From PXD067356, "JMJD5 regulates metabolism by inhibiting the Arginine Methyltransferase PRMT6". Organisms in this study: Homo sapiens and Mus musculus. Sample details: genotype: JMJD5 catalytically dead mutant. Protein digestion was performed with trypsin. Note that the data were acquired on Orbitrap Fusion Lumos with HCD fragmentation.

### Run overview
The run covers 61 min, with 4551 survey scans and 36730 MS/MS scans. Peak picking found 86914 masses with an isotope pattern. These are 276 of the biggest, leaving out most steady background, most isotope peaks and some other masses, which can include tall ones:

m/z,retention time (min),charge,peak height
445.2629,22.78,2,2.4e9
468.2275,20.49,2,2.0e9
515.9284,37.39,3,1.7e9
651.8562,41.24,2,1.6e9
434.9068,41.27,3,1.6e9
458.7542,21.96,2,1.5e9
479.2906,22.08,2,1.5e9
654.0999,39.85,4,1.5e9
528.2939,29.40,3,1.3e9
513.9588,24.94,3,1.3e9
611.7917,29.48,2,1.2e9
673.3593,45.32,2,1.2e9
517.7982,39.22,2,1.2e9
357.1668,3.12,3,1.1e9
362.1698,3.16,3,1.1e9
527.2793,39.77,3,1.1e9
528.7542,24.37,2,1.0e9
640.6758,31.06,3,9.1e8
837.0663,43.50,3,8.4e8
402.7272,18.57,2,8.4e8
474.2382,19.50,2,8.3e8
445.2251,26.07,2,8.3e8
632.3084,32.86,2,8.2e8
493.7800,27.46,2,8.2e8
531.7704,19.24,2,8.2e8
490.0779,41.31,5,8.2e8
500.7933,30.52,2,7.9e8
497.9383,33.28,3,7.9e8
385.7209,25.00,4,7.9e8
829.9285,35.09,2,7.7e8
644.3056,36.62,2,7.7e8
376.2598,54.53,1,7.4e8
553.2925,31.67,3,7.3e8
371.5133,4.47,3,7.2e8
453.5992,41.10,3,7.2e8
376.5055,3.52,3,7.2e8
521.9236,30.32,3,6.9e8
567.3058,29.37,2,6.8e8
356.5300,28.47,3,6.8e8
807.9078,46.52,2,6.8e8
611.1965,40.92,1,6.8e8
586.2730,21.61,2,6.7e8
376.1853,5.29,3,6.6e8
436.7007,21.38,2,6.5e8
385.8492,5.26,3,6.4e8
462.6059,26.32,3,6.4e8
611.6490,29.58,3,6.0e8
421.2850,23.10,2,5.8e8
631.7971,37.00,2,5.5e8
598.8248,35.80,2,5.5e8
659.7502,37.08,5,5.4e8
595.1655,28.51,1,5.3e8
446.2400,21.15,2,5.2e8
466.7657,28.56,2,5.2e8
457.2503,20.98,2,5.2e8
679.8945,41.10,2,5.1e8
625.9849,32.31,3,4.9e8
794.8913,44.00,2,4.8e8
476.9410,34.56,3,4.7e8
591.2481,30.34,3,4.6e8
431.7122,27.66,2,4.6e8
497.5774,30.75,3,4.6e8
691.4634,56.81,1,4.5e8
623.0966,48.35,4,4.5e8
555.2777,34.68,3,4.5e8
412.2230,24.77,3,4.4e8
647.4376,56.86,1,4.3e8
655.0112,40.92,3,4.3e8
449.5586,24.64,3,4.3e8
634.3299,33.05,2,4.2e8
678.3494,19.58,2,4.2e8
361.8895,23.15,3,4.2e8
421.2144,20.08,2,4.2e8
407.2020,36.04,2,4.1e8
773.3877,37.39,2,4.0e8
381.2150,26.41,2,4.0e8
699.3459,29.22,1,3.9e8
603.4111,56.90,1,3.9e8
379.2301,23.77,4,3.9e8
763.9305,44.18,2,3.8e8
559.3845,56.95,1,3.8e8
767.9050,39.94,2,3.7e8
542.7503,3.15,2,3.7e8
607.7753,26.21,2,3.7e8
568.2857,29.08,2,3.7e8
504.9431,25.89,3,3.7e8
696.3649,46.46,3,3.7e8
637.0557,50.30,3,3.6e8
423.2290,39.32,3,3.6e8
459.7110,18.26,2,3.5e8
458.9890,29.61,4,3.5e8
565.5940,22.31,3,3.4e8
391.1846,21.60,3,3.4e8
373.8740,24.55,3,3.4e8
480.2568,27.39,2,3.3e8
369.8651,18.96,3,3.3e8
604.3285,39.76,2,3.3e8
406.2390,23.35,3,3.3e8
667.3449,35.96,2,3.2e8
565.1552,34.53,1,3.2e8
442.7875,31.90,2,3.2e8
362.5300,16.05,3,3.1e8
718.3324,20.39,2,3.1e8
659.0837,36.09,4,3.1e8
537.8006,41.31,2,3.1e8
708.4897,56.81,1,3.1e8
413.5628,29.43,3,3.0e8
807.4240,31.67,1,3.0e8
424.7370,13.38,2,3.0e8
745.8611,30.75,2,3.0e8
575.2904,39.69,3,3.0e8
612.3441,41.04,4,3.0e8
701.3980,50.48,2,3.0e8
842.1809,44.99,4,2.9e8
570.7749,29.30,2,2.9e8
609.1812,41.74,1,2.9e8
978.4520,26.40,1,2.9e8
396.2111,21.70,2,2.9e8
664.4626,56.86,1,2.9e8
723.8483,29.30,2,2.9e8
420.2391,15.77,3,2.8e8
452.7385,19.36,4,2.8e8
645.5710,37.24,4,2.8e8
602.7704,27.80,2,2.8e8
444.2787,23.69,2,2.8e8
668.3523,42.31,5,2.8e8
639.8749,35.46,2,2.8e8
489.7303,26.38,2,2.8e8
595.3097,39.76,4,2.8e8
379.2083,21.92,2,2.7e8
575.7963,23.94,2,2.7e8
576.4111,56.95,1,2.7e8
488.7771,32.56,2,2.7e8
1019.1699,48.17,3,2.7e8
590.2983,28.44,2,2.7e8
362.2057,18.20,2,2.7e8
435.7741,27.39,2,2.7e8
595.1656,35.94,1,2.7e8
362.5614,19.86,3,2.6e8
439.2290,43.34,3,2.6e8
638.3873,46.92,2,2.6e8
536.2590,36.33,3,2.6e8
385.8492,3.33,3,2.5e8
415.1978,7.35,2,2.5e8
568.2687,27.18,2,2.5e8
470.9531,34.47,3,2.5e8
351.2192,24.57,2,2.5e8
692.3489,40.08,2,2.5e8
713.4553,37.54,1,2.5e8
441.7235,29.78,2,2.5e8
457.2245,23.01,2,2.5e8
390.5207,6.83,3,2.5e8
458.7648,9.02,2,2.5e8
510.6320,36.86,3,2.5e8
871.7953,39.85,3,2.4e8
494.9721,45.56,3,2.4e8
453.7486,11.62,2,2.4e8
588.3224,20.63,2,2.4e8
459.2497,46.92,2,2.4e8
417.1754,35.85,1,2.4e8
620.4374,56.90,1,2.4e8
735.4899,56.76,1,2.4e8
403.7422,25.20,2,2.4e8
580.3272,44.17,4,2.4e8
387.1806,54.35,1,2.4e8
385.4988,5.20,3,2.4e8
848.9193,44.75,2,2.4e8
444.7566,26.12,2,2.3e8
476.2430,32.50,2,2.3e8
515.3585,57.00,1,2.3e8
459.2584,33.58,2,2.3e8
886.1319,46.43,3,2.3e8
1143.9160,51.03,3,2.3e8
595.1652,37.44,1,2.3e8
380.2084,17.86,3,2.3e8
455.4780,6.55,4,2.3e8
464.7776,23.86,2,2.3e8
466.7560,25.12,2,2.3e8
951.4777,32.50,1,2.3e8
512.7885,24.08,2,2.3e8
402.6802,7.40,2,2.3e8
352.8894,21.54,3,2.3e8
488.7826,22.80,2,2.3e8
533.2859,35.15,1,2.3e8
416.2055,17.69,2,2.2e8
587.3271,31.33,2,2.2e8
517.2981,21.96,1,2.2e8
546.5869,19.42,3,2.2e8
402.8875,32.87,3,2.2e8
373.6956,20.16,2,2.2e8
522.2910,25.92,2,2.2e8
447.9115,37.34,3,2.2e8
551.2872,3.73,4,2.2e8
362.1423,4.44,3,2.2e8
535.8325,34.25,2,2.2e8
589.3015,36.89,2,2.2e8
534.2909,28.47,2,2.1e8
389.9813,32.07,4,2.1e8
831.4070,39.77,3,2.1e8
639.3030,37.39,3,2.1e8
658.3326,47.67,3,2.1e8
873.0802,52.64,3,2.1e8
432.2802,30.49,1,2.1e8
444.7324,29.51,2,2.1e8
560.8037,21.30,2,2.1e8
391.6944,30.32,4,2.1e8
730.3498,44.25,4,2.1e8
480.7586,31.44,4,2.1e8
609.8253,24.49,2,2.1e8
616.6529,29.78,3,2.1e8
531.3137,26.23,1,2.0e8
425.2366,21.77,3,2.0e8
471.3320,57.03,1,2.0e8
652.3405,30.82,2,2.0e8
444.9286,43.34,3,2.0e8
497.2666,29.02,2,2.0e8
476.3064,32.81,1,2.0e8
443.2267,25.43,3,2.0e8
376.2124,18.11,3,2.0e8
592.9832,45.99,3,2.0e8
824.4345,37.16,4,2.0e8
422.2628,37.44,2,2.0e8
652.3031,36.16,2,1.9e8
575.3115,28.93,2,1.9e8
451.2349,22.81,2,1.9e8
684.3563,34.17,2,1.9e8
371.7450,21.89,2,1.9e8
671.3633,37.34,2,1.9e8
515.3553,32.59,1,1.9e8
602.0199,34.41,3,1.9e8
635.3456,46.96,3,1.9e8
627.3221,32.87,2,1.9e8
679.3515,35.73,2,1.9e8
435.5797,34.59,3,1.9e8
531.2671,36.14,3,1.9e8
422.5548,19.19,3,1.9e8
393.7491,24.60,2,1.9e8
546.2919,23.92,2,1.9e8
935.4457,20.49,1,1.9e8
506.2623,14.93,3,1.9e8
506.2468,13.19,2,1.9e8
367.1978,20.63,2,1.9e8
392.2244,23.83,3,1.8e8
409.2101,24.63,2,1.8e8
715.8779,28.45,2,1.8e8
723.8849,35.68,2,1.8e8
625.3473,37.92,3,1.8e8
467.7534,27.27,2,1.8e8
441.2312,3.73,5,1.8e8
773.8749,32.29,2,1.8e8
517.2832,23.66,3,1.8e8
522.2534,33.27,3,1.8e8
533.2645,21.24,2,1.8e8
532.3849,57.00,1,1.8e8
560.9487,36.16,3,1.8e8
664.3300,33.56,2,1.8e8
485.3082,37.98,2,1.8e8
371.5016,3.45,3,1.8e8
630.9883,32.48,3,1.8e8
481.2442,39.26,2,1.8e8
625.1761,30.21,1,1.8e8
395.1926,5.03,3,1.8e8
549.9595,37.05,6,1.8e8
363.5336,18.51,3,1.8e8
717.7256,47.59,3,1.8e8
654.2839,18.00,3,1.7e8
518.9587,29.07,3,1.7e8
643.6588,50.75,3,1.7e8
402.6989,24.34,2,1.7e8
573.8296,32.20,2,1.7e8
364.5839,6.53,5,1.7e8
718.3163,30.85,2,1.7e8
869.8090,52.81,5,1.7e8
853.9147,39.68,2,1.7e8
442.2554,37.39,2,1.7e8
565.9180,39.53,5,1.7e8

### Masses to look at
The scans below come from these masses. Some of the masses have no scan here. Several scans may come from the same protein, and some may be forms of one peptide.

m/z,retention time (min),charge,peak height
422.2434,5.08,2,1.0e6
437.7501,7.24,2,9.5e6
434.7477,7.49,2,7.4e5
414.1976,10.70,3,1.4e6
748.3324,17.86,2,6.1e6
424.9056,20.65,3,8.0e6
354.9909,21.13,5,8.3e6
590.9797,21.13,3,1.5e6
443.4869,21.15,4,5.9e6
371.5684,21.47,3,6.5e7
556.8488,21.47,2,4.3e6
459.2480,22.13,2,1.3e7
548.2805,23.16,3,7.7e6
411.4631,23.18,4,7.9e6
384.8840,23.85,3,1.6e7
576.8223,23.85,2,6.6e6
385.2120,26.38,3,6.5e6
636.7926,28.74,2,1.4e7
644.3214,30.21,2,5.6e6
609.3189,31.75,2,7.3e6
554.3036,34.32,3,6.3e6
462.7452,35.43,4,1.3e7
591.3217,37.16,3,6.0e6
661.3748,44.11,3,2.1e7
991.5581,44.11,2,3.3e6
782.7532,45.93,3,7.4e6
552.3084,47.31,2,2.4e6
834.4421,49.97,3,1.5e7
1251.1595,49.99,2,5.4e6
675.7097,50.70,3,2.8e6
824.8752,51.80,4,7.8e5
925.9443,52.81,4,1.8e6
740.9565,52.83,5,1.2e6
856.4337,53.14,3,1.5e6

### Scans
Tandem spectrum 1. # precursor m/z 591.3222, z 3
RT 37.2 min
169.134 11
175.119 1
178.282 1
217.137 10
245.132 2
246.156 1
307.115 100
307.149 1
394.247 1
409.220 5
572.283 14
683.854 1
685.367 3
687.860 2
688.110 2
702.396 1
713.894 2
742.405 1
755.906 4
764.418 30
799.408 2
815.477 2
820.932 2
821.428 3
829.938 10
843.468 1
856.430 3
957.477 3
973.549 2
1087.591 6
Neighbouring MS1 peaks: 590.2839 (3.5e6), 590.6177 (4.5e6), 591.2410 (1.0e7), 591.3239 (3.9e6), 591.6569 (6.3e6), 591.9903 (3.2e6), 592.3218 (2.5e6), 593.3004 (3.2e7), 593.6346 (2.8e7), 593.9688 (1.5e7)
Likeliest peptide: LMTVRTITGNIYYAR
Conf.: near certain, 99%
Runners-up: none found
Source protein: Protein FAM83D (FAM83D, Q9H4H8)
Fragment matches: {"y_1": 175.119, "y_2": 246.156, "y_3": 409.220, "y_4": 572.283, "y_5": 685.367, "y_6": 799.408, "y_7": 856.430, "y_8": 957.477, "y_12++": 713.894, "y_13++": 764.418, "y_14++": 829.938, "b_2": 245.132, "b_6": 702.396, "b_7": 815.477, "b_9": 973.549, "b_10": 1087.591, "y_13-NH3++": 755.906, "y_14-H2O++": 820.932, "y_14-NH3++": 821.428, "a_2": 217.137}

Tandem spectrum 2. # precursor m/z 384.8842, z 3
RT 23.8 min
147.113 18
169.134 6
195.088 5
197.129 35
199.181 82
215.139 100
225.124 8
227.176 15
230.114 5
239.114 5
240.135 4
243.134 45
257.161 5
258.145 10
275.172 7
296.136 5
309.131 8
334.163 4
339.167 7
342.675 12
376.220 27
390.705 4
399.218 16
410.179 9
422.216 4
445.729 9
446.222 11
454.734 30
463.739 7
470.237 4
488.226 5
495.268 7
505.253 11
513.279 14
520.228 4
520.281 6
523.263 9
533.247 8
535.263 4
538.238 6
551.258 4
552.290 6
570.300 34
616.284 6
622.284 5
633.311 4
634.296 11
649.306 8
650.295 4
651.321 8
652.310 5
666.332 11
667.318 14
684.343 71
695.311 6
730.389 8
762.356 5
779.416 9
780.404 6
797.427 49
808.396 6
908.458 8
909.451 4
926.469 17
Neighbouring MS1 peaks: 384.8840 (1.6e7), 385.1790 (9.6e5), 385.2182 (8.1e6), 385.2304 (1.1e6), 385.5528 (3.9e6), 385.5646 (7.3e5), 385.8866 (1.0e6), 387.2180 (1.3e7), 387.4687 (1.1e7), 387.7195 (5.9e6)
Likeliest peptide: LLELNGHTQK
Conf.: near certain, 99%
Runners-up: none found
Source protein: WD repeat-containing protein 41 (WDR41, Q9HAD4)
Fragment matches: {"y_1": 147.113, "y_2": 275.172, "y_3": 376.220, "y_4": 513.279, "y_5": 570.300, "y_6": 684.343, "y_6++": 342.675, "y_7": 797.427, "y_7++": 399.218, "y_8": 926.469, "y_8++": 463.739, "y_9++": 520.281, "b_2": 227.176, "y_2-H2O": 257.161, "y_2-NH3": 258.145, "y_4-H2O": 495.268, "y_5-H2O": 552.290, "y_6-H2O": 666.332, "y_6-NH3": 667.318, "y_6-NH3++": 334.163, "y_7-H2O": 779.416, "y_7-NH3": 780.404, "y_7-NH3++": 390.705, "y_8-H2O": 908.458, "y_8-NH3": 909.451, "y_8-H2O++": 454.734, "a_2": 199.181, "GH internal": 195.088, "LE-CO internal": 215.139, "LE-H2O internal": 225.124, "TQ internal": 230.114, "HT internal": 239.114, "LE internal": 243.134, "GHT internal": 296.136, "NGH internal": 309.131, "NGHT internal": 410.179, "LNGH internal": 422.216}

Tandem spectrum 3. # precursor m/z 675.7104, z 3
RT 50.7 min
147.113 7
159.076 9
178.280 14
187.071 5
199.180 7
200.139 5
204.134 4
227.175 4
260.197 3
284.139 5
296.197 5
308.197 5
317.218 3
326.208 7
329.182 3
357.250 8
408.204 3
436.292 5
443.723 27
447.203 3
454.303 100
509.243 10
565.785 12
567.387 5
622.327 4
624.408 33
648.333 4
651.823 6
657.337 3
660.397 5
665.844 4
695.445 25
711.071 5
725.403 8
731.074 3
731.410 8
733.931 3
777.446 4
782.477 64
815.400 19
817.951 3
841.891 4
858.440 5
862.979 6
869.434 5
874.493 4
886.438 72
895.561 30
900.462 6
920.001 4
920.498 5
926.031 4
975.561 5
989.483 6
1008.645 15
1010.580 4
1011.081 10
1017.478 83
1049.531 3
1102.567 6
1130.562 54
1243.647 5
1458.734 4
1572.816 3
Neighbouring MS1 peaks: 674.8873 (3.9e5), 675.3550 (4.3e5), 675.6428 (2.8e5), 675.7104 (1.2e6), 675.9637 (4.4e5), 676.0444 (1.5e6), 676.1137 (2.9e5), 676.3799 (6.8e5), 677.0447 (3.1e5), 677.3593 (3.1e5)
Likeliest peptide: (carb)-ELRASTNAMLISAGLPPLK
Conf.: toss-up, 50%
Runners-up: something else [toss-up, 50%]
Source protein: ATP-dependent RNA helicase DHX15 (DHX15, O43143), if the peptide is right
Fragment matches: {"y_1": 147.113, "y_2": 260.197, "y_3": 357.250, "y_4": 454.303, "y_5": 567.387, "y_6": 624.408, "y_7": 695.445, "y_8": 782.477, "y_9": 895.561, "y_10": 1008.645, "b_7": 815.400, "b_7++": 408.204, "b_8": 886.438, "b_8++": 443.723, "b_9": 1017.478, "b_9++": 509.243, "b_10": 1130.562, "b_10++": 565.785, "b_11": 1243.647, "b_11++": 622.327, "b_12++": 665.844, "b_14": 1458.734, "y_4-H2O": 436.292, "a_8": 858.440, "a_9": 989.483, "a_10": 1102.567, "AS internal": 159.076, "LI-CO internal": 199.180, "LI internal": 227.175, "LPP internal": 308.197, "ISAG internal": 329.182}

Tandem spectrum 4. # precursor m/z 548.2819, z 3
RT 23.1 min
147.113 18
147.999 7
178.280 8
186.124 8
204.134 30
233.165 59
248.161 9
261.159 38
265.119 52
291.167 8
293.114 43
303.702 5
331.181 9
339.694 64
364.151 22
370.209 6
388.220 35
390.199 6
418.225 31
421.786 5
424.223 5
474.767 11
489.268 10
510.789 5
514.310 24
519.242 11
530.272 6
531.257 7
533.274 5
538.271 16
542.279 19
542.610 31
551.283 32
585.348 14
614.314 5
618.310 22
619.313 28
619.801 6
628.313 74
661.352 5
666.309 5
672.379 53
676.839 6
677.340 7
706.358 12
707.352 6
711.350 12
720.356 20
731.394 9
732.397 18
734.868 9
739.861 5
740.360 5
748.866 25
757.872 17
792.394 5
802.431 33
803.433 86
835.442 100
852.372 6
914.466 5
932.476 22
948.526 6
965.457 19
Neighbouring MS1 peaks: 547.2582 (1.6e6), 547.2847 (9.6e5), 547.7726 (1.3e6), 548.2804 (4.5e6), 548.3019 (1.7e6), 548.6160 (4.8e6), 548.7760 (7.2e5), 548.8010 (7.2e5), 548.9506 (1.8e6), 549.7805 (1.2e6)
Likeliest peptide: RHRLDLGEDYPSGK
Conf.: near certain, 99%
Runners-up: none found
Source protein: ATP-dependent RNA helicase DHX15 (DHX15, O43143)
Fragment matches: {"y_1": 147.113, "y_2": 204.134, "y_3": 291.167, "y_4": 388.220, "y_5": 551.283, "y_6": 666.309, "y_8": 852.372, "y_9": 965.457, "b_5++": 339.694, "b_8++": 489.268, "b_10++": 628.313, "b_11++": 676.839, "b_12++": 720.356, "b_13++": 748.866, "y_2-H2O": 186.124, "y_4-H2O": 370.209, "y_5-H2O": 533.274, "y_13-H2O++": 734.868, "b_5-NH3": 661.352, "b_5-NH3++": 331.181, "b_9-NH3++": 538.271, "b_10-H2O++": 619.313, "b_10-NH3++": 619.801, "b_12-H2O++": 711.350, "b_13-H2O++": 739.861, "b_13-NH3++": 740.360, "precursor-H2O+++": 542.279, "precursor-NH3+++": 542.610, "b_11++ iso1": 677.340}
Further peaks fit a co-eluting peptide: YEAIVEENK, 2+, precursor 547.77. Ions: b_2 293.114, b_3 364.151, y_3 390.199, y_4 519.242, y_5 618.310, y_6 731.394, y_7 802.431

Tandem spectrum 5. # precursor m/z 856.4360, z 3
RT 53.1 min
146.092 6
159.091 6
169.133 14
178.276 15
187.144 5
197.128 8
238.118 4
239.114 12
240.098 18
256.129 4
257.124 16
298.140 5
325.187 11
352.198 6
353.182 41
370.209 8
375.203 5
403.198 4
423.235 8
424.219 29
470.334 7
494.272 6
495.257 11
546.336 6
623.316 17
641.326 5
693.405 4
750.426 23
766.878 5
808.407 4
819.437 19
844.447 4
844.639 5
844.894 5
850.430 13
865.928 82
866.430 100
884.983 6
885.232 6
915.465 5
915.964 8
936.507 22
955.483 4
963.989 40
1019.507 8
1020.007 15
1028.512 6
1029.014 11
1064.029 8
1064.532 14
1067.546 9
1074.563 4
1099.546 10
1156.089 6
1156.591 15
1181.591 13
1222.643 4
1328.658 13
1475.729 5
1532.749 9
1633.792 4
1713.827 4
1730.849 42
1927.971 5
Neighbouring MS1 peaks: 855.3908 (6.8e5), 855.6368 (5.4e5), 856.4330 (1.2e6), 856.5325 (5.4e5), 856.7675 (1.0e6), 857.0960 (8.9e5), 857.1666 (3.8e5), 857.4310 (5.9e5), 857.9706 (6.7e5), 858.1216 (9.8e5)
Likeliest peptide: QQLAAEPVPTGFFNMWGFGRVSK
Conf.: near certain, 99%
Runners-up: none found
Source protein: WD repeat-containing protein 41 (WDR41, Q9HAD4)
Fragment matches: {"y_5": 546.336, "y_6": 693.405, "y_7": 750.426, "y_8": 936.507, "y_9": 1067.546, "y_10": 1181.591, "y_11": 1328.658, "y_12": 1475.729, "y_13": 1532.749, "y_13++": 766.878, "y_14": 1633.792, "y_15": 1730.849, "y_15++": 865.928, "y_16++": 915.465, "y_17++": 963.989, "y_18++": 1028.512, "y_19++": 1064.029, "y_20++": 1099.546, "y_21++": 1156.089, "b_2": 257.124, "b_3": 370.209, "b_6": 641.326, "y_15-NH3": 1713.827, "y_17-NH3++": 955.483, "y_18-H2O++": 1019.507, "b_2-H2O": 239.114, "b_2-NH3": 240.098, "b_3-H2O": 352.198, "b_3-NH3": 353.182, "b_4-H2O": 423.235, "b_4-NH3": 424.219, "b_5-H2O": 494.272, "b_5-NH3": 495.257, "b_6-H2O": 623.316, "b_8-H2O": 819.437, "b_11-H2O": 1074.563, "precursor-H2O+++": 850.430, "PV-CO internal": 169.133, "PV internal": 197.128, "PTG-H2O internal": 238.118, "PTG internal": 256.129, "AEP internal": 298.140, "PTGF internal": 403.198, "imm. W": 159.091, "y_15++ iso1": 866.430, "y_16++ iso1": 915.964, "y_18-H2O++ iso1": 1020.007, "y_18++ iso1": 1029.014, "y_19++ iso1": 1064.532, "y_21++ iso1": 1156.591}

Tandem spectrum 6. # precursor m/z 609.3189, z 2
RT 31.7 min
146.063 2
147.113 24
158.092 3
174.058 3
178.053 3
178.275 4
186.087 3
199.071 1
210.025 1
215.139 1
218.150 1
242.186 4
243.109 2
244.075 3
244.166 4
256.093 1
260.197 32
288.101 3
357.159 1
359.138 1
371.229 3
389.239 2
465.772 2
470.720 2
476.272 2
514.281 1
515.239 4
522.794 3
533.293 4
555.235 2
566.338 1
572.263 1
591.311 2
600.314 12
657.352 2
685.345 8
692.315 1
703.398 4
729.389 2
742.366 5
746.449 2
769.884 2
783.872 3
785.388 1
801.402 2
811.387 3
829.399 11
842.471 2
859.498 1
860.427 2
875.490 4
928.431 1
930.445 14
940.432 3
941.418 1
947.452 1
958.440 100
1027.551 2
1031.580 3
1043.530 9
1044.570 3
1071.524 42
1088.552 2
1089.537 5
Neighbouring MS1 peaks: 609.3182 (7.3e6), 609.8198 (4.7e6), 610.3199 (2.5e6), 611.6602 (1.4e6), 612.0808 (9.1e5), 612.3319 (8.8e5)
Likeliest peptide: (ac)-MNARGLGSELK
Conf.: near certain, 99%
Runners-up: none found
Source protein: Proteasome maturation protein (POMP, Q9Y244)
Fragment matches: {"y_1": 147.113, "y_2": 260.197, "y_3": 389.239, "y_4": 476.272, "y_5": 533.293, "y_7": 703.398, "y_8": 859.498, "y_9++": 465.772, "y_10": 1044.570, "y_10++": 522.794, "b_1": 174.058, "b_2": 288.101, "b_3": 359.138, "b_4": 515.239, "b_5": 572.263, "b_6": 685.345, "b_7": 742.366, "b_8": 829.399, "b_9": 958.440, "b_10": 1071.524, "y_2-H2O": 242.186, "y_3-H2O": 371.229, "y_8-NH3": 842.471, "y_10-NH3": 1027.551, "y_10-NH3++": 514.281, "b_5-NH3": 555.235, "b_8-H2O": 811.387, "b_9-H2O": 940.432, "b_9-NH3": 941.418, "b_9-H2O++": 470.720, "a_1": 146.063, "a_6": 657.352, "a_8": 801.402, "a_9": 930.445, "a_10": 1043.530, "precursor-H2O++": 600.314, "NA-CO internal": 158.092, "NA internal": 186.087}

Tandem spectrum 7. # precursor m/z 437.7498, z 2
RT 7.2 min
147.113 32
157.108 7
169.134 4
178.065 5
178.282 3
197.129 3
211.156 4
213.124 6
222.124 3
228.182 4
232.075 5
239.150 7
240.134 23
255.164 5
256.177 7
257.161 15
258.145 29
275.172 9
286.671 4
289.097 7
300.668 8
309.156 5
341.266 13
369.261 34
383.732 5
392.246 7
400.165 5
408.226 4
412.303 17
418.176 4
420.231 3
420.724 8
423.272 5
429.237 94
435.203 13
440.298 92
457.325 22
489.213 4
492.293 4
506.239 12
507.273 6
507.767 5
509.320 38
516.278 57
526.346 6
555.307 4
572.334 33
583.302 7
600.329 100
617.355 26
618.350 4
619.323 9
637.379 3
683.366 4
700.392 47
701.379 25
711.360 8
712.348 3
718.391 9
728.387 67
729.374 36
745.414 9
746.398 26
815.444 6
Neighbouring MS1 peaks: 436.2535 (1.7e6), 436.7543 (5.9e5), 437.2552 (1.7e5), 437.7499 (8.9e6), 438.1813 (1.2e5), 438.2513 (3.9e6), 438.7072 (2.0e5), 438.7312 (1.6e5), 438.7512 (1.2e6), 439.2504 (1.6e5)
Likeliest peptide: RVIAC(cam)QK
Conf.: near certain, 99%
Runners-up: none found
Source protein: WD repeat-containing protein 41 (WDR41, Q9HAD4)
Fragment matches: {"y_1": 147.113, "y_2": 275.172, "y_3": 435.203, "y_4": 506.239, "y_5": 619.323, "y_6": 718.391, "b_2": 256.177, "b_3": 369.261, "b_4": 440.298, "b_5": 600.329, "b_5++": 300.668, "b_6": 728.387, "y_2-H2O": 257.161, "y_2-NH3": 258.145, "y_3-NH3": 418.176, "y_4-NH3": 489.213, "b_2-NH3": 239.150, "b_4-NH3": 423.272, "b_5-NH3": 583.302, "b_6-NH3": 711.360, "a_2": 228.182, "a_3": 341.266, "a_4": 412.303, "a_5": 572.334, "a_6": 700.392, "precursor-NH3++": 429.237, "AC(cam) internal": 232.075, "C(cam)Q internal": 289.097}

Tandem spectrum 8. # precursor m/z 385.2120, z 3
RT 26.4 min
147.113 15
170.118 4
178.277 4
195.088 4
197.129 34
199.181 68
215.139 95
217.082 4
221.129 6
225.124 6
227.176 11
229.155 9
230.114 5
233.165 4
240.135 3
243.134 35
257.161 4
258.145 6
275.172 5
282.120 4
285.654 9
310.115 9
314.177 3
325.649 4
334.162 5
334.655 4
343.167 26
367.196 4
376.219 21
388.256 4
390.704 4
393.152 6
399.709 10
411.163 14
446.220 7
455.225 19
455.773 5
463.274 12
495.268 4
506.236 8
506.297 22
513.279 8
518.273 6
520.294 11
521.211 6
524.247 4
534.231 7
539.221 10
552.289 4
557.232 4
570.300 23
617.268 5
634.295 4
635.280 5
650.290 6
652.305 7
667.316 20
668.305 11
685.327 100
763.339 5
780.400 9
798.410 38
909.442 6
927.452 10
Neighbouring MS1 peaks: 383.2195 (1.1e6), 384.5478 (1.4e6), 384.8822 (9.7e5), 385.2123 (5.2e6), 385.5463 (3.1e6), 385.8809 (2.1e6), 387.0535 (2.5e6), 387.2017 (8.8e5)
Relative to scan 2, this peptide measures about 0.98 Da heavier. The peaks in common include scan 2's b_2, y_1, y_2, y_3, y_4 and y_5. Moved by the same mass, divided by the ion's charge: that scan's y_6 to 685.327, y_6++ to 343.167, y_7 to 798.410, y_7++ to 399.709, y_8 to 927.452.
Likeliest peptide: LLELN(deam)GHTQK
Conf.: near certain, 99%
Runners-up: none found
Source protein: WD repeat-containing protein 41 (WDR41, Q9HAD4)
Fragment matches: {"y_1": 147.113, "y_2": 275.172, "y_3": 376.219, "y_4": 513.279, "y_5": 570.300, "y_5++": 285.654, "y_6": 685.327, "y_6++": 343.167, "y_7": 798.410, "y_7++": 399.709, "y_8": 927.452, "b_2": 227.176, "y_2-H2O": 257.161, "y_2-NH3": 258.145, "y_4-H2O": 495.268, "y_5-H2O": 552.289, "y_6-H2O": 667.316, "y_6-NH3": 668.305, "y_6-H2O++": 334.162, "y_6-NH3++": 334.655, "y_7-H2O": 780.400, "y_7-H2O++": 390.704, "y_8-H2O": 909.442, "y_8-H2O++": 455.225, "a_2": 199.181, "GH internal": 195.088, "LE-CO internal": 215.139, "LE-H2O internal": 225.124, "TQ internal": 230.114, "LE internal": 243.134, "N(deam)GH internal": 310.115, "N(deam)GHT internal": 411.163}

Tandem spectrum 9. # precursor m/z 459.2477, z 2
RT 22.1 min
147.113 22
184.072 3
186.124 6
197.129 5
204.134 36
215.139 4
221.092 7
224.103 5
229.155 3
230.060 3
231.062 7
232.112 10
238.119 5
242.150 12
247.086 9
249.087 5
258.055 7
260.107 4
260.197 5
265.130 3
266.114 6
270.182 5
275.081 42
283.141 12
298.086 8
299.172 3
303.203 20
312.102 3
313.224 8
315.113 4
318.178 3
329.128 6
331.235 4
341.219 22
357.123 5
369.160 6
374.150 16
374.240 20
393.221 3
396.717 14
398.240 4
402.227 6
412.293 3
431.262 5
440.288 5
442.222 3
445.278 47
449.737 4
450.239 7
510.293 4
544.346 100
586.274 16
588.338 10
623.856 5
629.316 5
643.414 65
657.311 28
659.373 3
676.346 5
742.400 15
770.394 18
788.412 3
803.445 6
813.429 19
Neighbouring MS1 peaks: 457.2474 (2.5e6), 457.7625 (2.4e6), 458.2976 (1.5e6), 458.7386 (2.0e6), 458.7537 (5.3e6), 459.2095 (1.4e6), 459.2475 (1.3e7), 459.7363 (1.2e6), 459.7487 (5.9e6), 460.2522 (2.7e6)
Likeliest peptide: NC(cam)VVAAVGK
Conf.: near certain, 99%
Runners-up: none found
Source protein: WD repeat-containing protein 41 (WDR41, Q9HAD4)
Fragment matches: {"y_1": 147.113, "y_2": 204.134, "y_3": 303.203, "y_4": 374.240, "y_5": 445.278, "y_6": 544.346, "y_7": 643.414, "y_8": 803.445, "y_8++": 402.227, "b_2": 275.081, "b_3": 374.150, "y_2-H2O": 186.124, "b_2-NH3": 258.055, "b_3-NH3": 357.123, "a_2": 247.086, "precursor-H2O++": 450.239, "C(cam)V-CO internal": 232.112, "VAA internal": 242.150, "C(cam)V internal": 260.107, "VVA internal": 270.182, "AAVG internal": 299.172, "VVAA internal": 341.219}
Further peaks fit a co-eluting peptide: RNWEALK, 2+, precursor 458.75. Ions: y_2 260.197, y_3 331.235, b_4 586.274, b_5 657.311, b_6 770.394

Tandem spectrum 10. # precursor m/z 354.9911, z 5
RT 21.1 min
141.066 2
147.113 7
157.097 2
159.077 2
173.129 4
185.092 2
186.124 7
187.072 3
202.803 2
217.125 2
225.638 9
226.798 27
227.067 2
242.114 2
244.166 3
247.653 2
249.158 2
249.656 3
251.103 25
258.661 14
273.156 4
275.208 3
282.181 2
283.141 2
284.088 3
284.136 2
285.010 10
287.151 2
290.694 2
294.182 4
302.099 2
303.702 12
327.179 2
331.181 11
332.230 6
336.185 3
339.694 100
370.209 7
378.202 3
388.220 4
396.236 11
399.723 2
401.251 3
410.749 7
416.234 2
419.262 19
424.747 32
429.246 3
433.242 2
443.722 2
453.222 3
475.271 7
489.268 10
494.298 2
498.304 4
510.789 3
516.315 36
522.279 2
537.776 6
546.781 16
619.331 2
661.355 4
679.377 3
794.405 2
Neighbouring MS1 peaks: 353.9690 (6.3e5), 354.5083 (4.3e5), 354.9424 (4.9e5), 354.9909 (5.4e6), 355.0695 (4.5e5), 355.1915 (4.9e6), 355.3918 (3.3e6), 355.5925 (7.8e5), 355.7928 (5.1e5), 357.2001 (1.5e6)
Compared with scan 4, this peptide measures about 128.10 Da heavier. The peaks in common include scan 4's b_5++, b_8++ and y_1. Shifted by that mass: scan 4's y_2 to 332.230 (y_3 here), y_3 to 419.262 (y_4 here), y_4 to 516.315 (y_5 here), y_5 to 679.377 (y_6 here), y_6 to 794.405 (y_7 here).
Likeliest peptide: RHRLDLGEDYPSGKK
Conf.: near certain, 99%
Runners-up: none found
Source protein: ATP-dependent RNA helicase DHX15 (DHX15, O43143)
Fragment matches: {"y_1": 147.113, "y_2": 275.208, "y_3": 332.230, "y_4": 419.262, "y_5": 516.315, "y_5++": 258.661, "y_6": 679.377, "y_7": 794.405, "b_3++": 225.638, "b_4++": 282.181, "b_5++": 339.694, "b_5+++": 226.798, "b_6++": 396.236, "b_7++": 424.747, "b_8++": 489.268, "b_9++": 546.781, "y_4-H2O": 401.251, "y_5-H2O": 498.304, "y_5-H2O++": 249.656, "y_8-H2O++": 453.222, "b_3-NH3": 433.242, "b_3-NH3++": 217.125, "b_5-NH3": 661.355, "b_5-NH3++": 331.181, "b_7-NH3++": 416.234, "b_9-H2O++": 537.776, "PS-CO internal": 157.097, "GE-CO internal": 159.077, "PS internal": 185.092, "GK internal": 186.124, "GE internal": 187.072, "PSG internal": 242.114, "SGK internal": 273.156, "GED-H2O internal": 284.088, "GED internal": 302.099, "PSGK internal": 370.209, "HRLD internal": 522.279}

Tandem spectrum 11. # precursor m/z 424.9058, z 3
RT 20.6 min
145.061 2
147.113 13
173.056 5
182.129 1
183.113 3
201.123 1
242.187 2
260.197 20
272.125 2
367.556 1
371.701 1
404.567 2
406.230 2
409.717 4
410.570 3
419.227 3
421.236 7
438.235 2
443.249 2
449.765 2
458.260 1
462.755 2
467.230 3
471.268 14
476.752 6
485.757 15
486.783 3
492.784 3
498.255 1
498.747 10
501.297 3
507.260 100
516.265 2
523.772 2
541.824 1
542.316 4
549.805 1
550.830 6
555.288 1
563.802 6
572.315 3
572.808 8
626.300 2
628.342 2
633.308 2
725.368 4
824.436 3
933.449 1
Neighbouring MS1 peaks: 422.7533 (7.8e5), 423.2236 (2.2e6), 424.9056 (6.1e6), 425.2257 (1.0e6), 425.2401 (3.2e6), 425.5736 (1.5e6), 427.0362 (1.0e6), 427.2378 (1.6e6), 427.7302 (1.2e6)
Likeliest peptide: (carb)-EVVRQRSDLK
Conf.: very likely, 90%
Runners-up: none found
Source protein: ATP-dependent RNA helicase DHX15 (DHX15, O43143)
Fragment matches: {"y_1": 147.113, "y_2": 260.197, "y_8++": 501.297, "y_9++": 550.830, "y_9+++": 367.556, "b_1": 173.056, "b_2": 272.125, "b_6++": 406.230, "b_8++": 507.260, "b_9++": 563.802, "y_2-H2O": 242.187, "y_7-NH3++": 443.249, "y_8-NH3++": 492.784, "y_9-H2O++": 541.824, "y_9-NH3++": 542.316, "b_8-H2O++": 498.255, "b_8-NH3++": 498.747, "b_9-NH3++": 555.288, "a_1": 145.061, "precursor-NH3+++": 419.227}

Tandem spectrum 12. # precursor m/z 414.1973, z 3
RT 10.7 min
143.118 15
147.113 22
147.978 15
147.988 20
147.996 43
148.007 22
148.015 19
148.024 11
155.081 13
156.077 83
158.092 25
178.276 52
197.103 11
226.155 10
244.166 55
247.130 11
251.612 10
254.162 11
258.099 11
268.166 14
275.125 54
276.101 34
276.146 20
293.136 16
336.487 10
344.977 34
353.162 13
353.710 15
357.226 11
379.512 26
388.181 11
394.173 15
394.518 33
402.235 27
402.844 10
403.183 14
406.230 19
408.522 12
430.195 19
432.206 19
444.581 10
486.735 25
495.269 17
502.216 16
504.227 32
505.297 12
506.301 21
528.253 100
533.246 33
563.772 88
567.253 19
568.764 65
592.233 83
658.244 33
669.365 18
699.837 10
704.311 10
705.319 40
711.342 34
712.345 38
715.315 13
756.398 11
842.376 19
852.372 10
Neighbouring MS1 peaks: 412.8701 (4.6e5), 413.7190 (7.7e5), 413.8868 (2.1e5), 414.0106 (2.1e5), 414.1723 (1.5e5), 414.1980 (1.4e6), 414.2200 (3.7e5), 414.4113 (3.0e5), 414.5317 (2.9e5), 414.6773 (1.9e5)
Likeliest peptide: NAGRHLC(cam)RPC(cam)
Conf.: near certain, 99%
Runners-up: none found
Source protein: LIM and senescent cell antigen-like-containing domain protein 1 (LIMS1, P48059) (or a close relative)
Fragment matches: {"y_2": 276.101, "y_3": 432.206, "y_4": 592.233, "y_5": 705.319, "y_5++": 353.162, "y_6": 842.376, "y_8++": 528.253, "y_9++": 563.772, "a_2": 158.092, "precursor-NH3+++": 408.522}

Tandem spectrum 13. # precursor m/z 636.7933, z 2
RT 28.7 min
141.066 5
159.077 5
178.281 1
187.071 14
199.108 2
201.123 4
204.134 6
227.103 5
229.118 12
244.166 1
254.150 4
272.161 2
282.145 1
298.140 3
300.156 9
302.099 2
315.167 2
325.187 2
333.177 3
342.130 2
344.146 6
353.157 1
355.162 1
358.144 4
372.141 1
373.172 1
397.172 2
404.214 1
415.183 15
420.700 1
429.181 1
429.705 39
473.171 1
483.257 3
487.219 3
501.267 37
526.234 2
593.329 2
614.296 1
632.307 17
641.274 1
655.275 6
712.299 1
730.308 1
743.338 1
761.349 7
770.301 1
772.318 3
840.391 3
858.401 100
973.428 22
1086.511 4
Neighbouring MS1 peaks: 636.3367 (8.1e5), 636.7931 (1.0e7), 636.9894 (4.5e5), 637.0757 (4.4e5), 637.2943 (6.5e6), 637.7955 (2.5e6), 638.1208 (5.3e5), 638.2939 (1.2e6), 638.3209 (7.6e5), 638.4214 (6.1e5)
Likeliest peptide: ADLDPEMPAEGK
Conf.: near certain, 99%
Runners-up: none found
Source protein: Protein FAM83D (FAM83D, Q9H4H8)
Fragment matches: {"y_2": 204.134, "y_3": 333.177, "y_4": 404.214, "y_5": 501.267, "y_6": 632.307, "y_7": 761.349, "y_8": 858.401, "y_8++": 429.705, "y_9": 973.428, "y_9++": 487.219, "y_10": 1086.511, "b_2": 187.071, "b_3": 300.156, "b_4": 415.183, "b_6": 641.274, "b_7": 772.318, "y_3-H2O": 315.167, "y_5-H2O": 483.257, "y_6-H2O": 614.296, "y_7-H2O": 743.338, "y_8-H2O": 840.391, "y_8-H2O++": 420.700, "b_3-H2O": 282.145, "b_4-H2O": 397.172, "a_2": 159.077, "a_3": 272.161, "PE-CO internal": 199.108, "DL-CO internal": 201.123, "PE internal": 227.103, "DL internal": 229.118, "PAE internal": 298.140, "DPE internal": 342.130, "DLD internal": 344.146, "PAEG internal": 355.162, "PEM internal": 358.144, "EMPA internal": 429.181, "DPEM internal": 473.171, "PEMPA internal": 526.234, "PEMPAE internal": 655.275}

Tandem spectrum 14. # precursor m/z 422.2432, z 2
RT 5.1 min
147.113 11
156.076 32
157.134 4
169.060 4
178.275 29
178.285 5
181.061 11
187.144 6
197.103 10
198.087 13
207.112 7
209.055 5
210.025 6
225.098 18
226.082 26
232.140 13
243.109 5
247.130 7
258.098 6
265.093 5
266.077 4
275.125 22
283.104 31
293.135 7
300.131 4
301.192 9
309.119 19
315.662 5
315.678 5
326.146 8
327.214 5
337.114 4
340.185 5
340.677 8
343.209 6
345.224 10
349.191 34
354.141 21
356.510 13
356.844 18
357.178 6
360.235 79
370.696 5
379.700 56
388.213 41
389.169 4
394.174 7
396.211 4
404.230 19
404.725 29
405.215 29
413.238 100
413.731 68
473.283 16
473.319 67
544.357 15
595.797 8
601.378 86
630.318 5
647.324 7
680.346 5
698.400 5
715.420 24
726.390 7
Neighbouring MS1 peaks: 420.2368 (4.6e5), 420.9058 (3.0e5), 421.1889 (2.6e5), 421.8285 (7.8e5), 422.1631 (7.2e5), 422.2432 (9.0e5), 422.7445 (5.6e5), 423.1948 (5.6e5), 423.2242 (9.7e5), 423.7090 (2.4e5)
Likeliest peptide: QNGAIGRK
Conf.: near certain, 99%
Runners-up: none found
Source protein: ATP-dependent RNA helicase DHX15 (DHX15, O43143)
Fragment matches: {"y_1": 147.113, "y_3": 360.235, "y_4": 473.319, "y_5": 544.357, "y_6": 601.378, "y_6++": 301.192, "y_7": 715.420, "b_2": 243.109, "b_3": 300.131, "b_7++": 349.191, "y_3-NH3": 343.209, "y_7-NH3": 698.400, "b_2-H2O": 225.098, "b_2-NH3": 226.082, "b_3-NH3": 283.104, "b_4-NH3": 354.141, "b_7-NH3": 680.346, "b_7-H2O++": 340.185, "b_7-NH3++": 340.677, "precursor-H2O++": 413.238, "precursor-NH3++": 413.731, "IGR internal": 327.214}

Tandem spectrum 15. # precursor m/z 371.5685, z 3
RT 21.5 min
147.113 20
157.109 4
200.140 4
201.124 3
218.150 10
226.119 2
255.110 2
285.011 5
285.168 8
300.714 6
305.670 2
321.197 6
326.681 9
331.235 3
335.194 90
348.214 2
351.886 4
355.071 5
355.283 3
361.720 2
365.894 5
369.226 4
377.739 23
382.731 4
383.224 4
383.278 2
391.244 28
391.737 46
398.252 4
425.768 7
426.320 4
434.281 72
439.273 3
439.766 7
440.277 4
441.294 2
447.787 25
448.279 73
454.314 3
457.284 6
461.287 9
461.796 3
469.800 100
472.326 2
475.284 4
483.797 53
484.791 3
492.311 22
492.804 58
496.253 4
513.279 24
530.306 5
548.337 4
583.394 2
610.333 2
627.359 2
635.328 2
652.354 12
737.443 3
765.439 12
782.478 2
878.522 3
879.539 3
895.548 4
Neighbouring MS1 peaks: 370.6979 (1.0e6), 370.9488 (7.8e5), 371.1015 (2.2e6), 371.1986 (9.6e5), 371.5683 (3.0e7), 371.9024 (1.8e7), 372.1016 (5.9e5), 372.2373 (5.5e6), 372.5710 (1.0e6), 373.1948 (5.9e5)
Likeliest peptide: RQLDRIIAK
Conf.: near certain, 99%
Runners-up: none found
Source protein: ATP-dependent RNA helicase DHX15 (DHX15, O43143)
Fragment matches: {"y_1": 147.113, "y_2": 218.150, "y_3": 331.235, "y_5++": 300.714, "b_2": 285.168, "b_3": 398.252, "b_4": 513.279, "b_5++": 335.194, "b_6++": 391.737, "b_7": 895.548, "b_7++": 448.279, "b_8++": 483.797, "y_2-H2O": 200.140, "y_2-NH3": 201.124, "y_5-NH3": 583.394, "b_4-NH3": 496.253, "b_5-NH3": 652.354, "b_5-NH3++": 326.681, "b_6-NH3": 765.439, "b_6-H2O++": 382.731, "b_6-NH3++": 383.224, "b_7-NH3": 878.522, "b_7-H2O++": 439.273, "b_7-NH3++": 439.766, "b_8-NH3++": 475.284, "precursor-NH3+++": 365.894, "RII internal": 383.278, "RIIA internal": 454.314}

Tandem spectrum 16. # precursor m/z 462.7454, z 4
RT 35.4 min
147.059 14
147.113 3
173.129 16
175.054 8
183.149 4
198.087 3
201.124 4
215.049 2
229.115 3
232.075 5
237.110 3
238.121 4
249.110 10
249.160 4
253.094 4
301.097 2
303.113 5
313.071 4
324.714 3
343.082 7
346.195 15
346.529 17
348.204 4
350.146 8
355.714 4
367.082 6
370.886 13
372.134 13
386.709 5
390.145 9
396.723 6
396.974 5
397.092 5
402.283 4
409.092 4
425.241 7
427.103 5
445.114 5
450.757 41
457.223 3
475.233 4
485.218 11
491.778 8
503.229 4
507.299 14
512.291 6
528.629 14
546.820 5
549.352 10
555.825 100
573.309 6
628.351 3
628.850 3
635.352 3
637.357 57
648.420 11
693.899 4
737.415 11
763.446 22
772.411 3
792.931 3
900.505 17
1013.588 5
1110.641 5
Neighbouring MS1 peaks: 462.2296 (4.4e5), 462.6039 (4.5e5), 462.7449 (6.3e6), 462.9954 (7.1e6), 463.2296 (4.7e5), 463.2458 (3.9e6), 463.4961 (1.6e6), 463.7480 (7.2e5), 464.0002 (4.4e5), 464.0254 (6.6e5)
Likeliest peptide: unidentified

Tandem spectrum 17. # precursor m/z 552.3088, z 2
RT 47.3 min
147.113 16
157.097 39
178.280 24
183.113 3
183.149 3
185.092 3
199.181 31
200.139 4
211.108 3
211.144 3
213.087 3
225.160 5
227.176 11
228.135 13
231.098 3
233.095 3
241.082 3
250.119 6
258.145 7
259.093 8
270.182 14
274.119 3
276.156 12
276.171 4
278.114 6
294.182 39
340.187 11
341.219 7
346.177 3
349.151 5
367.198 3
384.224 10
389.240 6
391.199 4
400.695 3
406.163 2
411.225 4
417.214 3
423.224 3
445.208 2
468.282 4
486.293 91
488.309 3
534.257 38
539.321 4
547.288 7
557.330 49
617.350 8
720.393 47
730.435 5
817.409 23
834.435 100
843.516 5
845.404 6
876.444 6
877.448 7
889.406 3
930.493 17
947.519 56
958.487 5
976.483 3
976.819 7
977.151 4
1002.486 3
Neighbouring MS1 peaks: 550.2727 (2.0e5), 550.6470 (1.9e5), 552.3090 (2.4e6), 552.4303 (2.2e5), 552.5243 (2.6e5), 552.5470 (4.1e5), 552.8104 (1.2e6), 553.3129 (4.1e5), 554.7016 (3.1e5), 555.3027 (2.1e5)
Likeliest peptide: (carb)-LLNYAPLEK
Conf.: very likely, 85%
Runners-up: something else [long shot, 15%]
Source protein: DNA-directed RNA polymerases I, II, and III subunit RPABC5 (POLR2L, P62875)
Fragment matches: {"y_1": 147.113, "y_2": 276.156, "y_3": 389.240, "y_4": 486.293, "y_5": 557.330, "y_6": 720.393, "y_7": 834.435, "y_8": 947.519, "b_1": 157.097, "b_2": 270.182, "b_3": 384.224, "b_4": 547.288, "y_2-H2O": 258.145, "y_4-H2O": 468.282, "y_5-H2O": 539.321, "y_7-NH3": 817.409, "y_8-NH3": 930.493, "b_3-NH3": 367.198, "PL-CO internal": 183.149, "LN-CO internal": 200.139, "PL internal": 211.144, "LN internal": 228.135, "NY-CO internal": 250.119, "NY internal": 278.114, "PLE internal": 340.187, "NYA internal": 349.151, "LNY internal": 391.199, "APLE internal": 411.225}

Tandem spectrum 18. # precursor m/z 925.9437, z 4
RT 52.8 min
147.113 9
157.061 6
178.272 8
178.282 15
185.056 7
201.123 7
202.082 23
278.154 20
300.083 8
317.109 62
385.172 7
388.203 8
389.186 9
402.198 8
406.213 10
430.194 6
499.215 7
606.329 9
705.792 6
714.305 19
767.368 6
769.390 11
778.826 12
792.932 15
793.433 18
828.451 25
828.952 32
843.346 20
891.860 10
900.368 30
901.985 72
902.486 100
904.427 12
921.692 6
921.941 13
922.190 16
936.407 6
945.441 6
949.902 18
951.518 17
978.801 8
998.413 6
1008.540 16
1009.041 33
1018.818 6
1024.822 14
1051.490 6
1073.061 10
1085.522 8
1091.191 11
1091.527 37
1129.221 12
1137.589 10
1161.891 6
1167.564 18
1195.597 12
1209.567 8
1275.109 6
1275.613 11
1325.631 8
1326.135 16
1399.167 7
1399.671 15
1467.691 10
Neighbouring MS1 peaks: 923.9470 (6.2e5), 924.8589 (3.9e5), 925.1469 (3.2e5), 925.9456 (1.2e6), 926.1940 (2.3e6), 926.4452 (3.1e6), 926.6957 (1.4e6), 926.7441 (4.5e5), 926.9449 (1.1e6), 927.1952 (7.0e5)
Likeliest peptide: SNDISIHHFTC(cam)DEENVFAAVGRGLYVYSLQMK
Conf.: near certain, 99%
Runners-up: none found
Source protein: WD repeat-containing protein 41 (WDR41, Q9HAD4)
Fragment matches: {"y_1": 147.113, "y_2": 278.154, "y_3": 406.213, "y_5": 606.329, "y_6": 769.390, "y_14++": 792.932, "y_15++": 828.451, "y_16++": 901.985, "y_17++": 951.518, "y_18++": 1008.540, "y_19++": 1073.061, "y_20++": 1137.589, "y_22++": 1275.109, "y_23++": 1325.631, "y_24++": 1399.167, "y_25++": 1467.691, "y_25+++": 978.801, "y_28+++": 1091.191, "b_2": 202.082, "b_3": 317.109, "b_4": 430.194, "b_7": 767.368, "b_8": 904.427, "b_9": 1051.490, "b_12++": 714.305, "b_13++": 778.826, "b_14++": 843.346, "b_15++": 900.368, "b_16++": 949.902, "y_3-H2O": 388.203, "y_3-NH3": 389.186, "b_2-NH3": 185.056, "b_3-NH3": 300.083, "b_5-H2O": 499.215, "b_12-NH3++": 705.792, "b_15-NH3++": 891.860, "a_4": 402.198, "precursor-NH3++++": 921.692, "IS internal": 201.123, "y_14++ iso1": 793.433, "y_15++ iso1": 828.952, "y_16++ iso1": 902.486, "precursor-NH3++++ iso1": 921.941, "precursor-NH3++++ iso2": 922.190, "y_18++ iso1": 1009.041, "y_28+++ iso1": 1091.527, "y_22++ iso1": 1275.613, "y_23++ iso1": 1326.135, "y_24++ iso1": 1399.671}

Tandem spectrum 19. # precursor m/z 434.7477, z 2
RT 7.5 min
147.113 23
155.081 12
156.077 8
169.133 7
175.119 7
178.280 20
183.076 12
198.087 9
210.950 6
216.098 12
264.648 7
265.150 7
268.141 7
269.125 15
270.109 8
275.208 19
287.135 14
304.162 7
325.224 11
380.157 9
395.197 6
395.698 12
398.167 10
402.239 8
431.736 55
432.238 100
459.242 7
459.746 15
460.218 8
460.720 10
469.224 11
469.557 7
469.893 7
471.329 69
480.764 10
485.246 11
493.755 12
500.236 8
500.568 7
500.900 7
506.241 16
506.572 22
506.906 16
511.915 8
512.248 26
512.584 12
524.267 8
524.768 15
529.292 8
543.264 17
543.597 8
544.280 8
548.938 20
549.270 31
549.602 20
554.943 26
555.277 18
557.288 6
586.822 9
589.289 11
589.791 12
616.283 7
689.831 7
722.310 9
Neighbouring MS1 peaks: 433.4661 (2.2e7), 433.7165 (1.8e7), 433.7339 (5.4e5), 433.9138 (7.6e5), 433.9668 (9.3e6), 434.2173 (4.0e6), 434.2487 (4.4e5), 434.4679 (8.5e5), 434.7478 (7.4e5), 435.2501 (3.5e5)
Likeliest peptide: (pyro)-QASQPVKK
Conf.: near certain, 98%
Runners-up: none found
Source protein: WD repeat-containing protein 41 (WDR41, Q9HAD4)
Fragment matches: {"y_1": 147.113, "y_2": 275.208, "y_4": 471.329, "b_2": 183.076, "b_3": 270.109, "b_4": 398.167, "b_4-H2O": 380.157, "a_2": 155.081}

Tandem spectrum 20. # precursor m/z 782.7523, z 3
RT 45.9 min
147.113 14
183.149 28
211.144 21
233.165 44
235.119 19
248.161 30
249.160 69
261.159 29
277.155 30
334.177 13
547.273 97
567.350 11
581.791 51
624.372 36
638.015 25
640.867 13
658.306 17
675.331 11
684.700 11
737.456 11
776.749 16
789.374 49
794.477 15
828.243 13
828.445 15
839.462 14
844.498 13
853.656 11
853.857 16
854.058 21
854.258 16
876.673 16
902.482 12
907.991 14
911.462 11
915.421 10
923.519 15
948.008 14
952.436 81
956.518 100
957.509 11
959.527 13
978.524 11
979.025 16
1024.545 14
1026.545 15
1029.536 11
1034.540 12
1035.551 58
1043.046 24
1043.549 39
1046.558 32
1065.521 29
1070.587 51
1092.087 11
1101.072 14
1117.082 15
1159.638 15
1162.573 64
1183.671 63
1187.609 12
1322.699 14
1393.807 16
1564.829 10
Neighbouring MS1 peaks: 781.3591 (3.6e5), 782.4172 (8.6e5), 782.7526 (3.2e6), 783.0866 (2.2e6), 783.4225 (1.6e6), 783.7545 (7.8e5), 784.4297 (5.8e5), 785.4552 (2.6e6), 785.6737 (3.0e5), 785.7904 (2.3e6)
Likeliest peptide: YLGTPHLELYLSDSLRNLNK
Conf.: near certain, 99%
Runners-up: none found
Source protein: Protein FAM83D (FAM83D, Q9H4H8)
Fragment matches: {"y_1": 147.113, "y_7": 844.498, "y_8": 959.527, "y_9": 1046.558, "y_10": 1159.638, "y_11": 1322.699, "y_13": 1564.829, "y_14++": 839.462, "y_15++": 907.991, "y_16++": 956.518, "y_18++": 1035.551, "y_19++": 1092.087, "b_2": 277.155, "b_3": 334.177, "b_8": 911.462, "b_9": 1024.545, "b_10": 1187.609, "b_18++": 1043.549, "y_9-NH3": 1029.536, "y_16-NH3++": 948.008, "y_18-H2O++": 1026.545, "b_18-H2O++": 1034.540, "a_2": 249.160, "precursor-H2O+++": 776.749}

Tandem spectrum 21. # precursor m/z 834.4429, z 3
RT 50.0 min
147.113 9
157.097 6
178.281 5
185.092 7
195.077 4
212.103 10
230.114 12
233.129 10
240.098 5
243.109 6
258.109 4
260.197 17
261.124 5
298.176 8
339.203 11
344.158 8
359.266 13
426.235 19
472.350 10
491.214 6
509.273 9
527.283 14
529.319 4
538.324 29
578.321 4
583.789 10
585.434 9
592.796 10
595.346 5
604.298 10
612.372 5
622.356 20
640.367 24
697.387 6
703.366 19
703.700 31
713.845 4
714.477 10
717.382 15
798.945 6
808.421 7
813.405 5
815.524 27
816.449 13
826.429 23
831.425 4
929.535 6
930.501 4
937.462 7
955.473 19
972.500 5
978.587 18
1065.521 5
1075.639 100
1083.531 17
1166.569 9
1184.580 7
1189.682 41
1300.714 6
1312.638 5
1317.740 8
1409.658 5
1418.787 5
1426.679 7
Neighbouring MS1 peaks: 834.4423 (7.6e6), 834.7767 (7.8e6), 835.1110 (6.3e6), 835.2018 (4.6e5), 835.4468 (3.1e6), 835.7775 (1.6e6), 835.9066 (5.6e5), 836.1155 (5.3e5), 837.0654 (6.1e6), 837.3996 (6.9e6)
Likeliest peptide: SPLQTIGEEQTQNPYTELLVLK
Conf.: very likely, 85%
Runners-up: PSLQTIGEEQTQNPYTELLVLK [long shot, 15%]
These differ by one swap of neighbours.
Source protein: WD repeat-containing protein 41 (WDR41, Q9HAD4)
Fragment matches for the first candidate: {"y_1": 147.113, "y_2": 260.197, "y_3": 359.266, "y_4": 472.350, "y_5": 585.434, "y_6": 714.477, "y_7": 815.524, "y_8": 978.587, "y_9": 1075.639, "y_9++": 538.324, "y_10": 1189.682, "y_10++": 595.346, "y_11": 1317.740, "y_12": 1418.787, "b_2": 185.092, "b_3": 298.176, "b_4": 426.235, "b_5": 527.283, "b_6": 640.367, "b_7": 697.387, "b_8": 826.429, "b_9": 955.473, "b_10": 1083.531, "b_11": 1184.580, "b_12": 1312.638, "b_13": 1426.679, "y_9-H2O++": 529.319, "y_11-NH3": 1300.714, "b_5-H2O": 509.273, "b_6-H2O": 622.356, "b_8-H2O": 808.421, "b_9-H2O": 937.462, "b_10-H2O": 1065.521, "b_11-H2O": 1166.569, "b_13-NH3": 1409.658, "a_2": 157.097, "a_6": 612.372, "NP internal": 212.103, "QT internal": 230.114, "PY-CO internal": 233.129, "EQ-H2O internal": 240.098, "QN internal": 243.109, "EQ internal": 258.109, "PY internal": 261.124, "PLQ internal": 339.203, "TQN internal": 344.158, "PYTE internal": 491.214, "PYTEL internal": 604.298, "PYTELL internal": 717.382}

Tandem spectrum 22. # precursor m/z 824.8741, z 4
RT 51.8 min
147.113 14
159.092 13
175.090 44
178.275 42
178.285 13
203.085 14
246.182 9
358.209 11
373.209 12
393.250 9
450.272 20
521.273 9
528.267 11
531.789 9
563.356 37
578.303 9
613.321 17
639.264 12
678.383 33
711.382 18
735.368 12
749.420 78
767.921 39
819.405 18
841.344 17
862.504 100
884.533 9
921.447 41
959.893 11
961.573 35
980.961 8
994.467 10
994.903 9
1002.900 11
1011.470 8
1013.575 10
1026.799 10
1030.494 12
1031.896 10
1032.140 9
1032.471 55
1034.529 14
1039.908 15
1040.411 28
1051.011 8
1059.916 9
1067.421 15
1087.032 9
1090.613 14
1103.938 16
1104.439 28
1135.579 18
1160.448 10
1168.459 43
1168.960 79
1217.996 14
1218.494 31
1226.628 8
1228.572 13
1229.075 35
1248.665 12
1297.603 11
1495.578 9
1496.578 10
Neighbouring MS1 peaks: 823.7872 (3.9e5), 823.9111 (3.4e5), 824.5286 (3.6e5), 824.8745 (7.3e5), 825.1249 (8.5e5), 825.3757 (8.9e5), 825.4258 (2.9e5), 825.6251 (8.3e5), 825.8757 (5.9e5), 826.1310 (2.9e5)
Likeliest peptide: AMNNSWHPEC(cam)FRC(cam)DLC(cam)QEVLADIGFVK
Conf.: near certain, 99%
Runners-up: none found
Source protein: LIM and senescent cell antigen-like-containing domain protein 1 (LIMS1, P48059) (or a close relative)
Fragment matches: {"y_1": 147.113, "y_2": 246.182, "y_3": 393.250, "y_4": 450.272, "y_5": 563.356, "y_6": 678.383, "y_7": 749.420, "y_8": 862.504, "y_9": 961.573, "y_10": 1090.613, "y_20++": 1228.572, "y_25+++": 1032.140, "b_2": 203.085, "b_7": 841.344, "b_15++": 959.893, "b_16++": 1039.908, "b_17++": 1103.938, "b_18++": 1168.459, "b_19++": 1217.996, "a_2": 175.090, "imm. W": 159.092, "b_16++ iso1": 1040.411, "b_17++ iso1": 1104.439, "b_18++ iso1": 1168.960, "b_19++ iso1": 1218.494, "y_20++ iso1": 1229.075}

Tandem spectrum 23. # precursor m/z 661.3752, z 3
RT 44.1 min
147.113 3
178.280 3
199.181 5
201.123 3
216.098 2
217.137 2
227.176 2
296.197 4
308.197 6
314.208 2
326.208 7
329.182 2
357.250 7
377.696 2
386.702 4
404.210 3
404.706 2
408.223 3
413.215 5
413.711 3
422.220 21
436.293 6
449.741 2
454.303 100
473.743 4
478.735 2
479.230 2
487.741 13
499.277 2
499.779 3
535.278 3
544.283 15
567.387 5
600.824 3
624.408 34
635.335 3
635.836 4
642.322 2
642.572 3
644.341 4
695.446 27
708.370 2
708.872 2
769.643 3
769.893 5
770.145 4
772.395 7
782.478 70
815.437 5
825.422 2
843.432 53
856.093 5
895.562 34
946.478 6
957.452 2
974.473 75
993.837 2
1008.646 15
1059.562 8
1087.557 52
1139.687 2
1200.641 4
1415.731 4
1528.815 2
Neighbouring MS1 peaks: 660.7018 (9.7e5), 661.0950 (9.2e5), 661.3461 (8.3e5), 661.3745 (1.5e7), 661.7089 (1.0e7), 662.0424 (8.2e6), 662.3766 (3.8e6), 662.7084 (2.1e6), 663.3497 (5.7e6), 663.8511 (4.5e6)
Likeliest peptide: ELRASTNAMLISAGLPPLK
Conf.: near certain, 99%
Runners-up: none found
Source protein: ATP-dependent RNA helicase DHX15 (DHX15, O43143)
Fragment matches: {"y_1": 147.113, "y_3": 357.250, "y_4": 454.303, "y_5": 567.387, "y_6": 624.408, "y_7": 695.446, "y_8": 782.478, "y_9": 895.562, "y_10": 1008.646, "y_11": 1139.687, "b_7": 772.395, "b_7++": 386.702, "b_8": 843.432, "b_8++": 422.220, "b_9": 974.473, "b_9++": 487.741, "b_10": 1087.557, "b_10++": 544.283, "b_11": 1200.641, "b_11++": 600.824, "b_12++": 644.341, "b_14": 1415.731, "b_14++": 708.370, "b_15": 1528.815, "y_4-H2O": 436.293, "b_7-H2O++": 377.696, "b_8-H2O": 825.422, "b_8-H2O++": 413.215, "b_8-NH3++": 413.711, "b_9-NH3": 957.452, "b_9-H2O++": 478.735, "b_9-NH3++": 479.230, "b_10-H2O++": 535.278, "b_12-H2O++": 635.335, "a_8": 815.437, "a_9": 946.478, "a_10": 1059.562, "LI-CO internal": 199.181, "IS internal": 201.123, "TN internal": 216.098, "LI internal": 227.176, "LIS-H2O internal": 296.197, "LPP internal": 308.197, "LIS internal": 314.208, "ISAG internal": 329.182, "b_12-H2O++ iso1": 635.836, "b_14++ iso1": 708.872}

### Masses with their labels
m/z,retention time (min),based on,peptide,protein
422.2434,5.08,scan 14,QNGAIGRK,DHX15
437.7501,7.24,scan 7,RVIAC(cam)QK,WDR41
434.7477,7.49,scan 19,(pyro)-QASQPVKK,WDR41
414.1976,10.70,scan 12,NAGRHLC(cam)RPC(cam),LIMS1 (or a close relative)
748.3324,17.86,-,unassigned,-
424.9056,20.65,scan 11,(carb)-EVVRQRSDLK,DHX15
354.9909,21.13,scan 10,RHRLDLGEDYPSGKK,DHX15
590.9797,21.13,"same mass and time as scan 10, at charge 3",RHRLDLGEDYPSGKK,DHX15
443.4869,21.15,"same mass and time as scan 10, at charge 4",RHRLDLGEDYPSGKK,DHX15
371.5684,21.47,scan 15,RQLDRIIAK,DHX15
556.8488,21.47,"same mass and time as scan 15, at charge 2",RQLDRIIAK,DHX15
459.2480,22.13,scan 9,NC(cam)VVAAVGK,WDR41
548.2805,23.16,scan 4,RHRLDLGEDYPSGK,DHX15
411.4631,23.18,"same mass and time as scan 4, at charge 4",RHRLDLGEDYPSGK,DHX15
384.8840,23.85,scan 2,LLELNGHTQK,WDR41
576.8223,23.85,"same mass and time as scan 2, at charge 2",LLELNGHTQK,WDR41
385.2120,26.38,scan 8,LLELN(deam)GHTQK,WDR41
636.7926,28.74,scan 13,ADLDPEMPAEGK,FAM83D
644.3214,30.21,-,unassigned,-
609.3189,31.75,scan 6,(ac)-MNARGLGSELK,POMP
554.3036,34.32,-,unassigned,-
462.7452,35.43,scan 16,unassigned,-
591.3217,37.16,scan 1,LMTVRTITGNIYYAR,FAM83D
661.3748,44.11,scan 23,ELRASTNAMLISAGLPPLK,DHX15
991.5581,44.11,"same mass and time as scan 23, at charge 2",ELRASTNAMLISAGLPPLK,DHX15
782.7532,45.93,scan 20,YLGTPHLELYLSDSLRNLNK,FAM83D
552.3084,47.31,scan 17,(carb)-LLNYAPLEK,POLR2L
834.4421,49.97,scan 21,SPLQTIGEEQTQNPYTELLVLK,WDR41
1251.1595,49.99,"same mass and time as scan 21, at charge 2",SPLQTIGEEQTQNPYTELLVLK,WDR41
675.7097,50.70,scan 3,(carb)-ELRASTNAMLISAGLPPLK (only a guess),"DHX15, if the peptide is right"
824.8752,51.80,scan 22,AMNNSWHPEC(cam)FRC(cam)DLC(cam)QEVLADIGFVK,LIMS1 (or a close relative)
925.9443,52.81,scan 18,SNDISIHHFTC(cam)DEENVFAAVGRGLYVYSLQMK,WDR41
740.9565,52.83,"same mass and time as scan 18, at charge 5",SNDISIHHFTC(cam)DEENVFAAVGRGLYVYSLQMK,WDR41
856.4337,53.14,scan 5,QQLAAEPVPTGFFNMWGFGRVSK,WDR41

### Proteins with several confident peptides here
- Scans 1, 13 and 20: 3 peptides of Protein FAM83D (FAM83D, Q9H4H8). These scans cover residues 218-232, 344-355 and 510-529 of its 585 residues.
- Scans 2, 5, 7, 8, 9, 18, 19 and 21: 7 peptides of WD repeat-containing protein 41 (WDR41, Q9HAD4). These scans cover residues 19-40, 77-86, 185-193, 281-319 and 355-385 of its 459 residues.
- Scans 4, 10, 11, 14, 15 and 23: 6 peptides of ATP-dependent RNA helicase DHX15 (DHX15, O43143). These scans cover residues 4-18, 60-78, 278-287, 409-416 and 778-786 of its 795 residues. Scan 3 may belong here too.
- Scans 12 and 22: 2 peptides of LIM and senescent cell antigen-like-containing domain protein 1 (LIMS1, P48059). These scans cover residues 85-121 of its 325 residues. Each could also come from a close relative.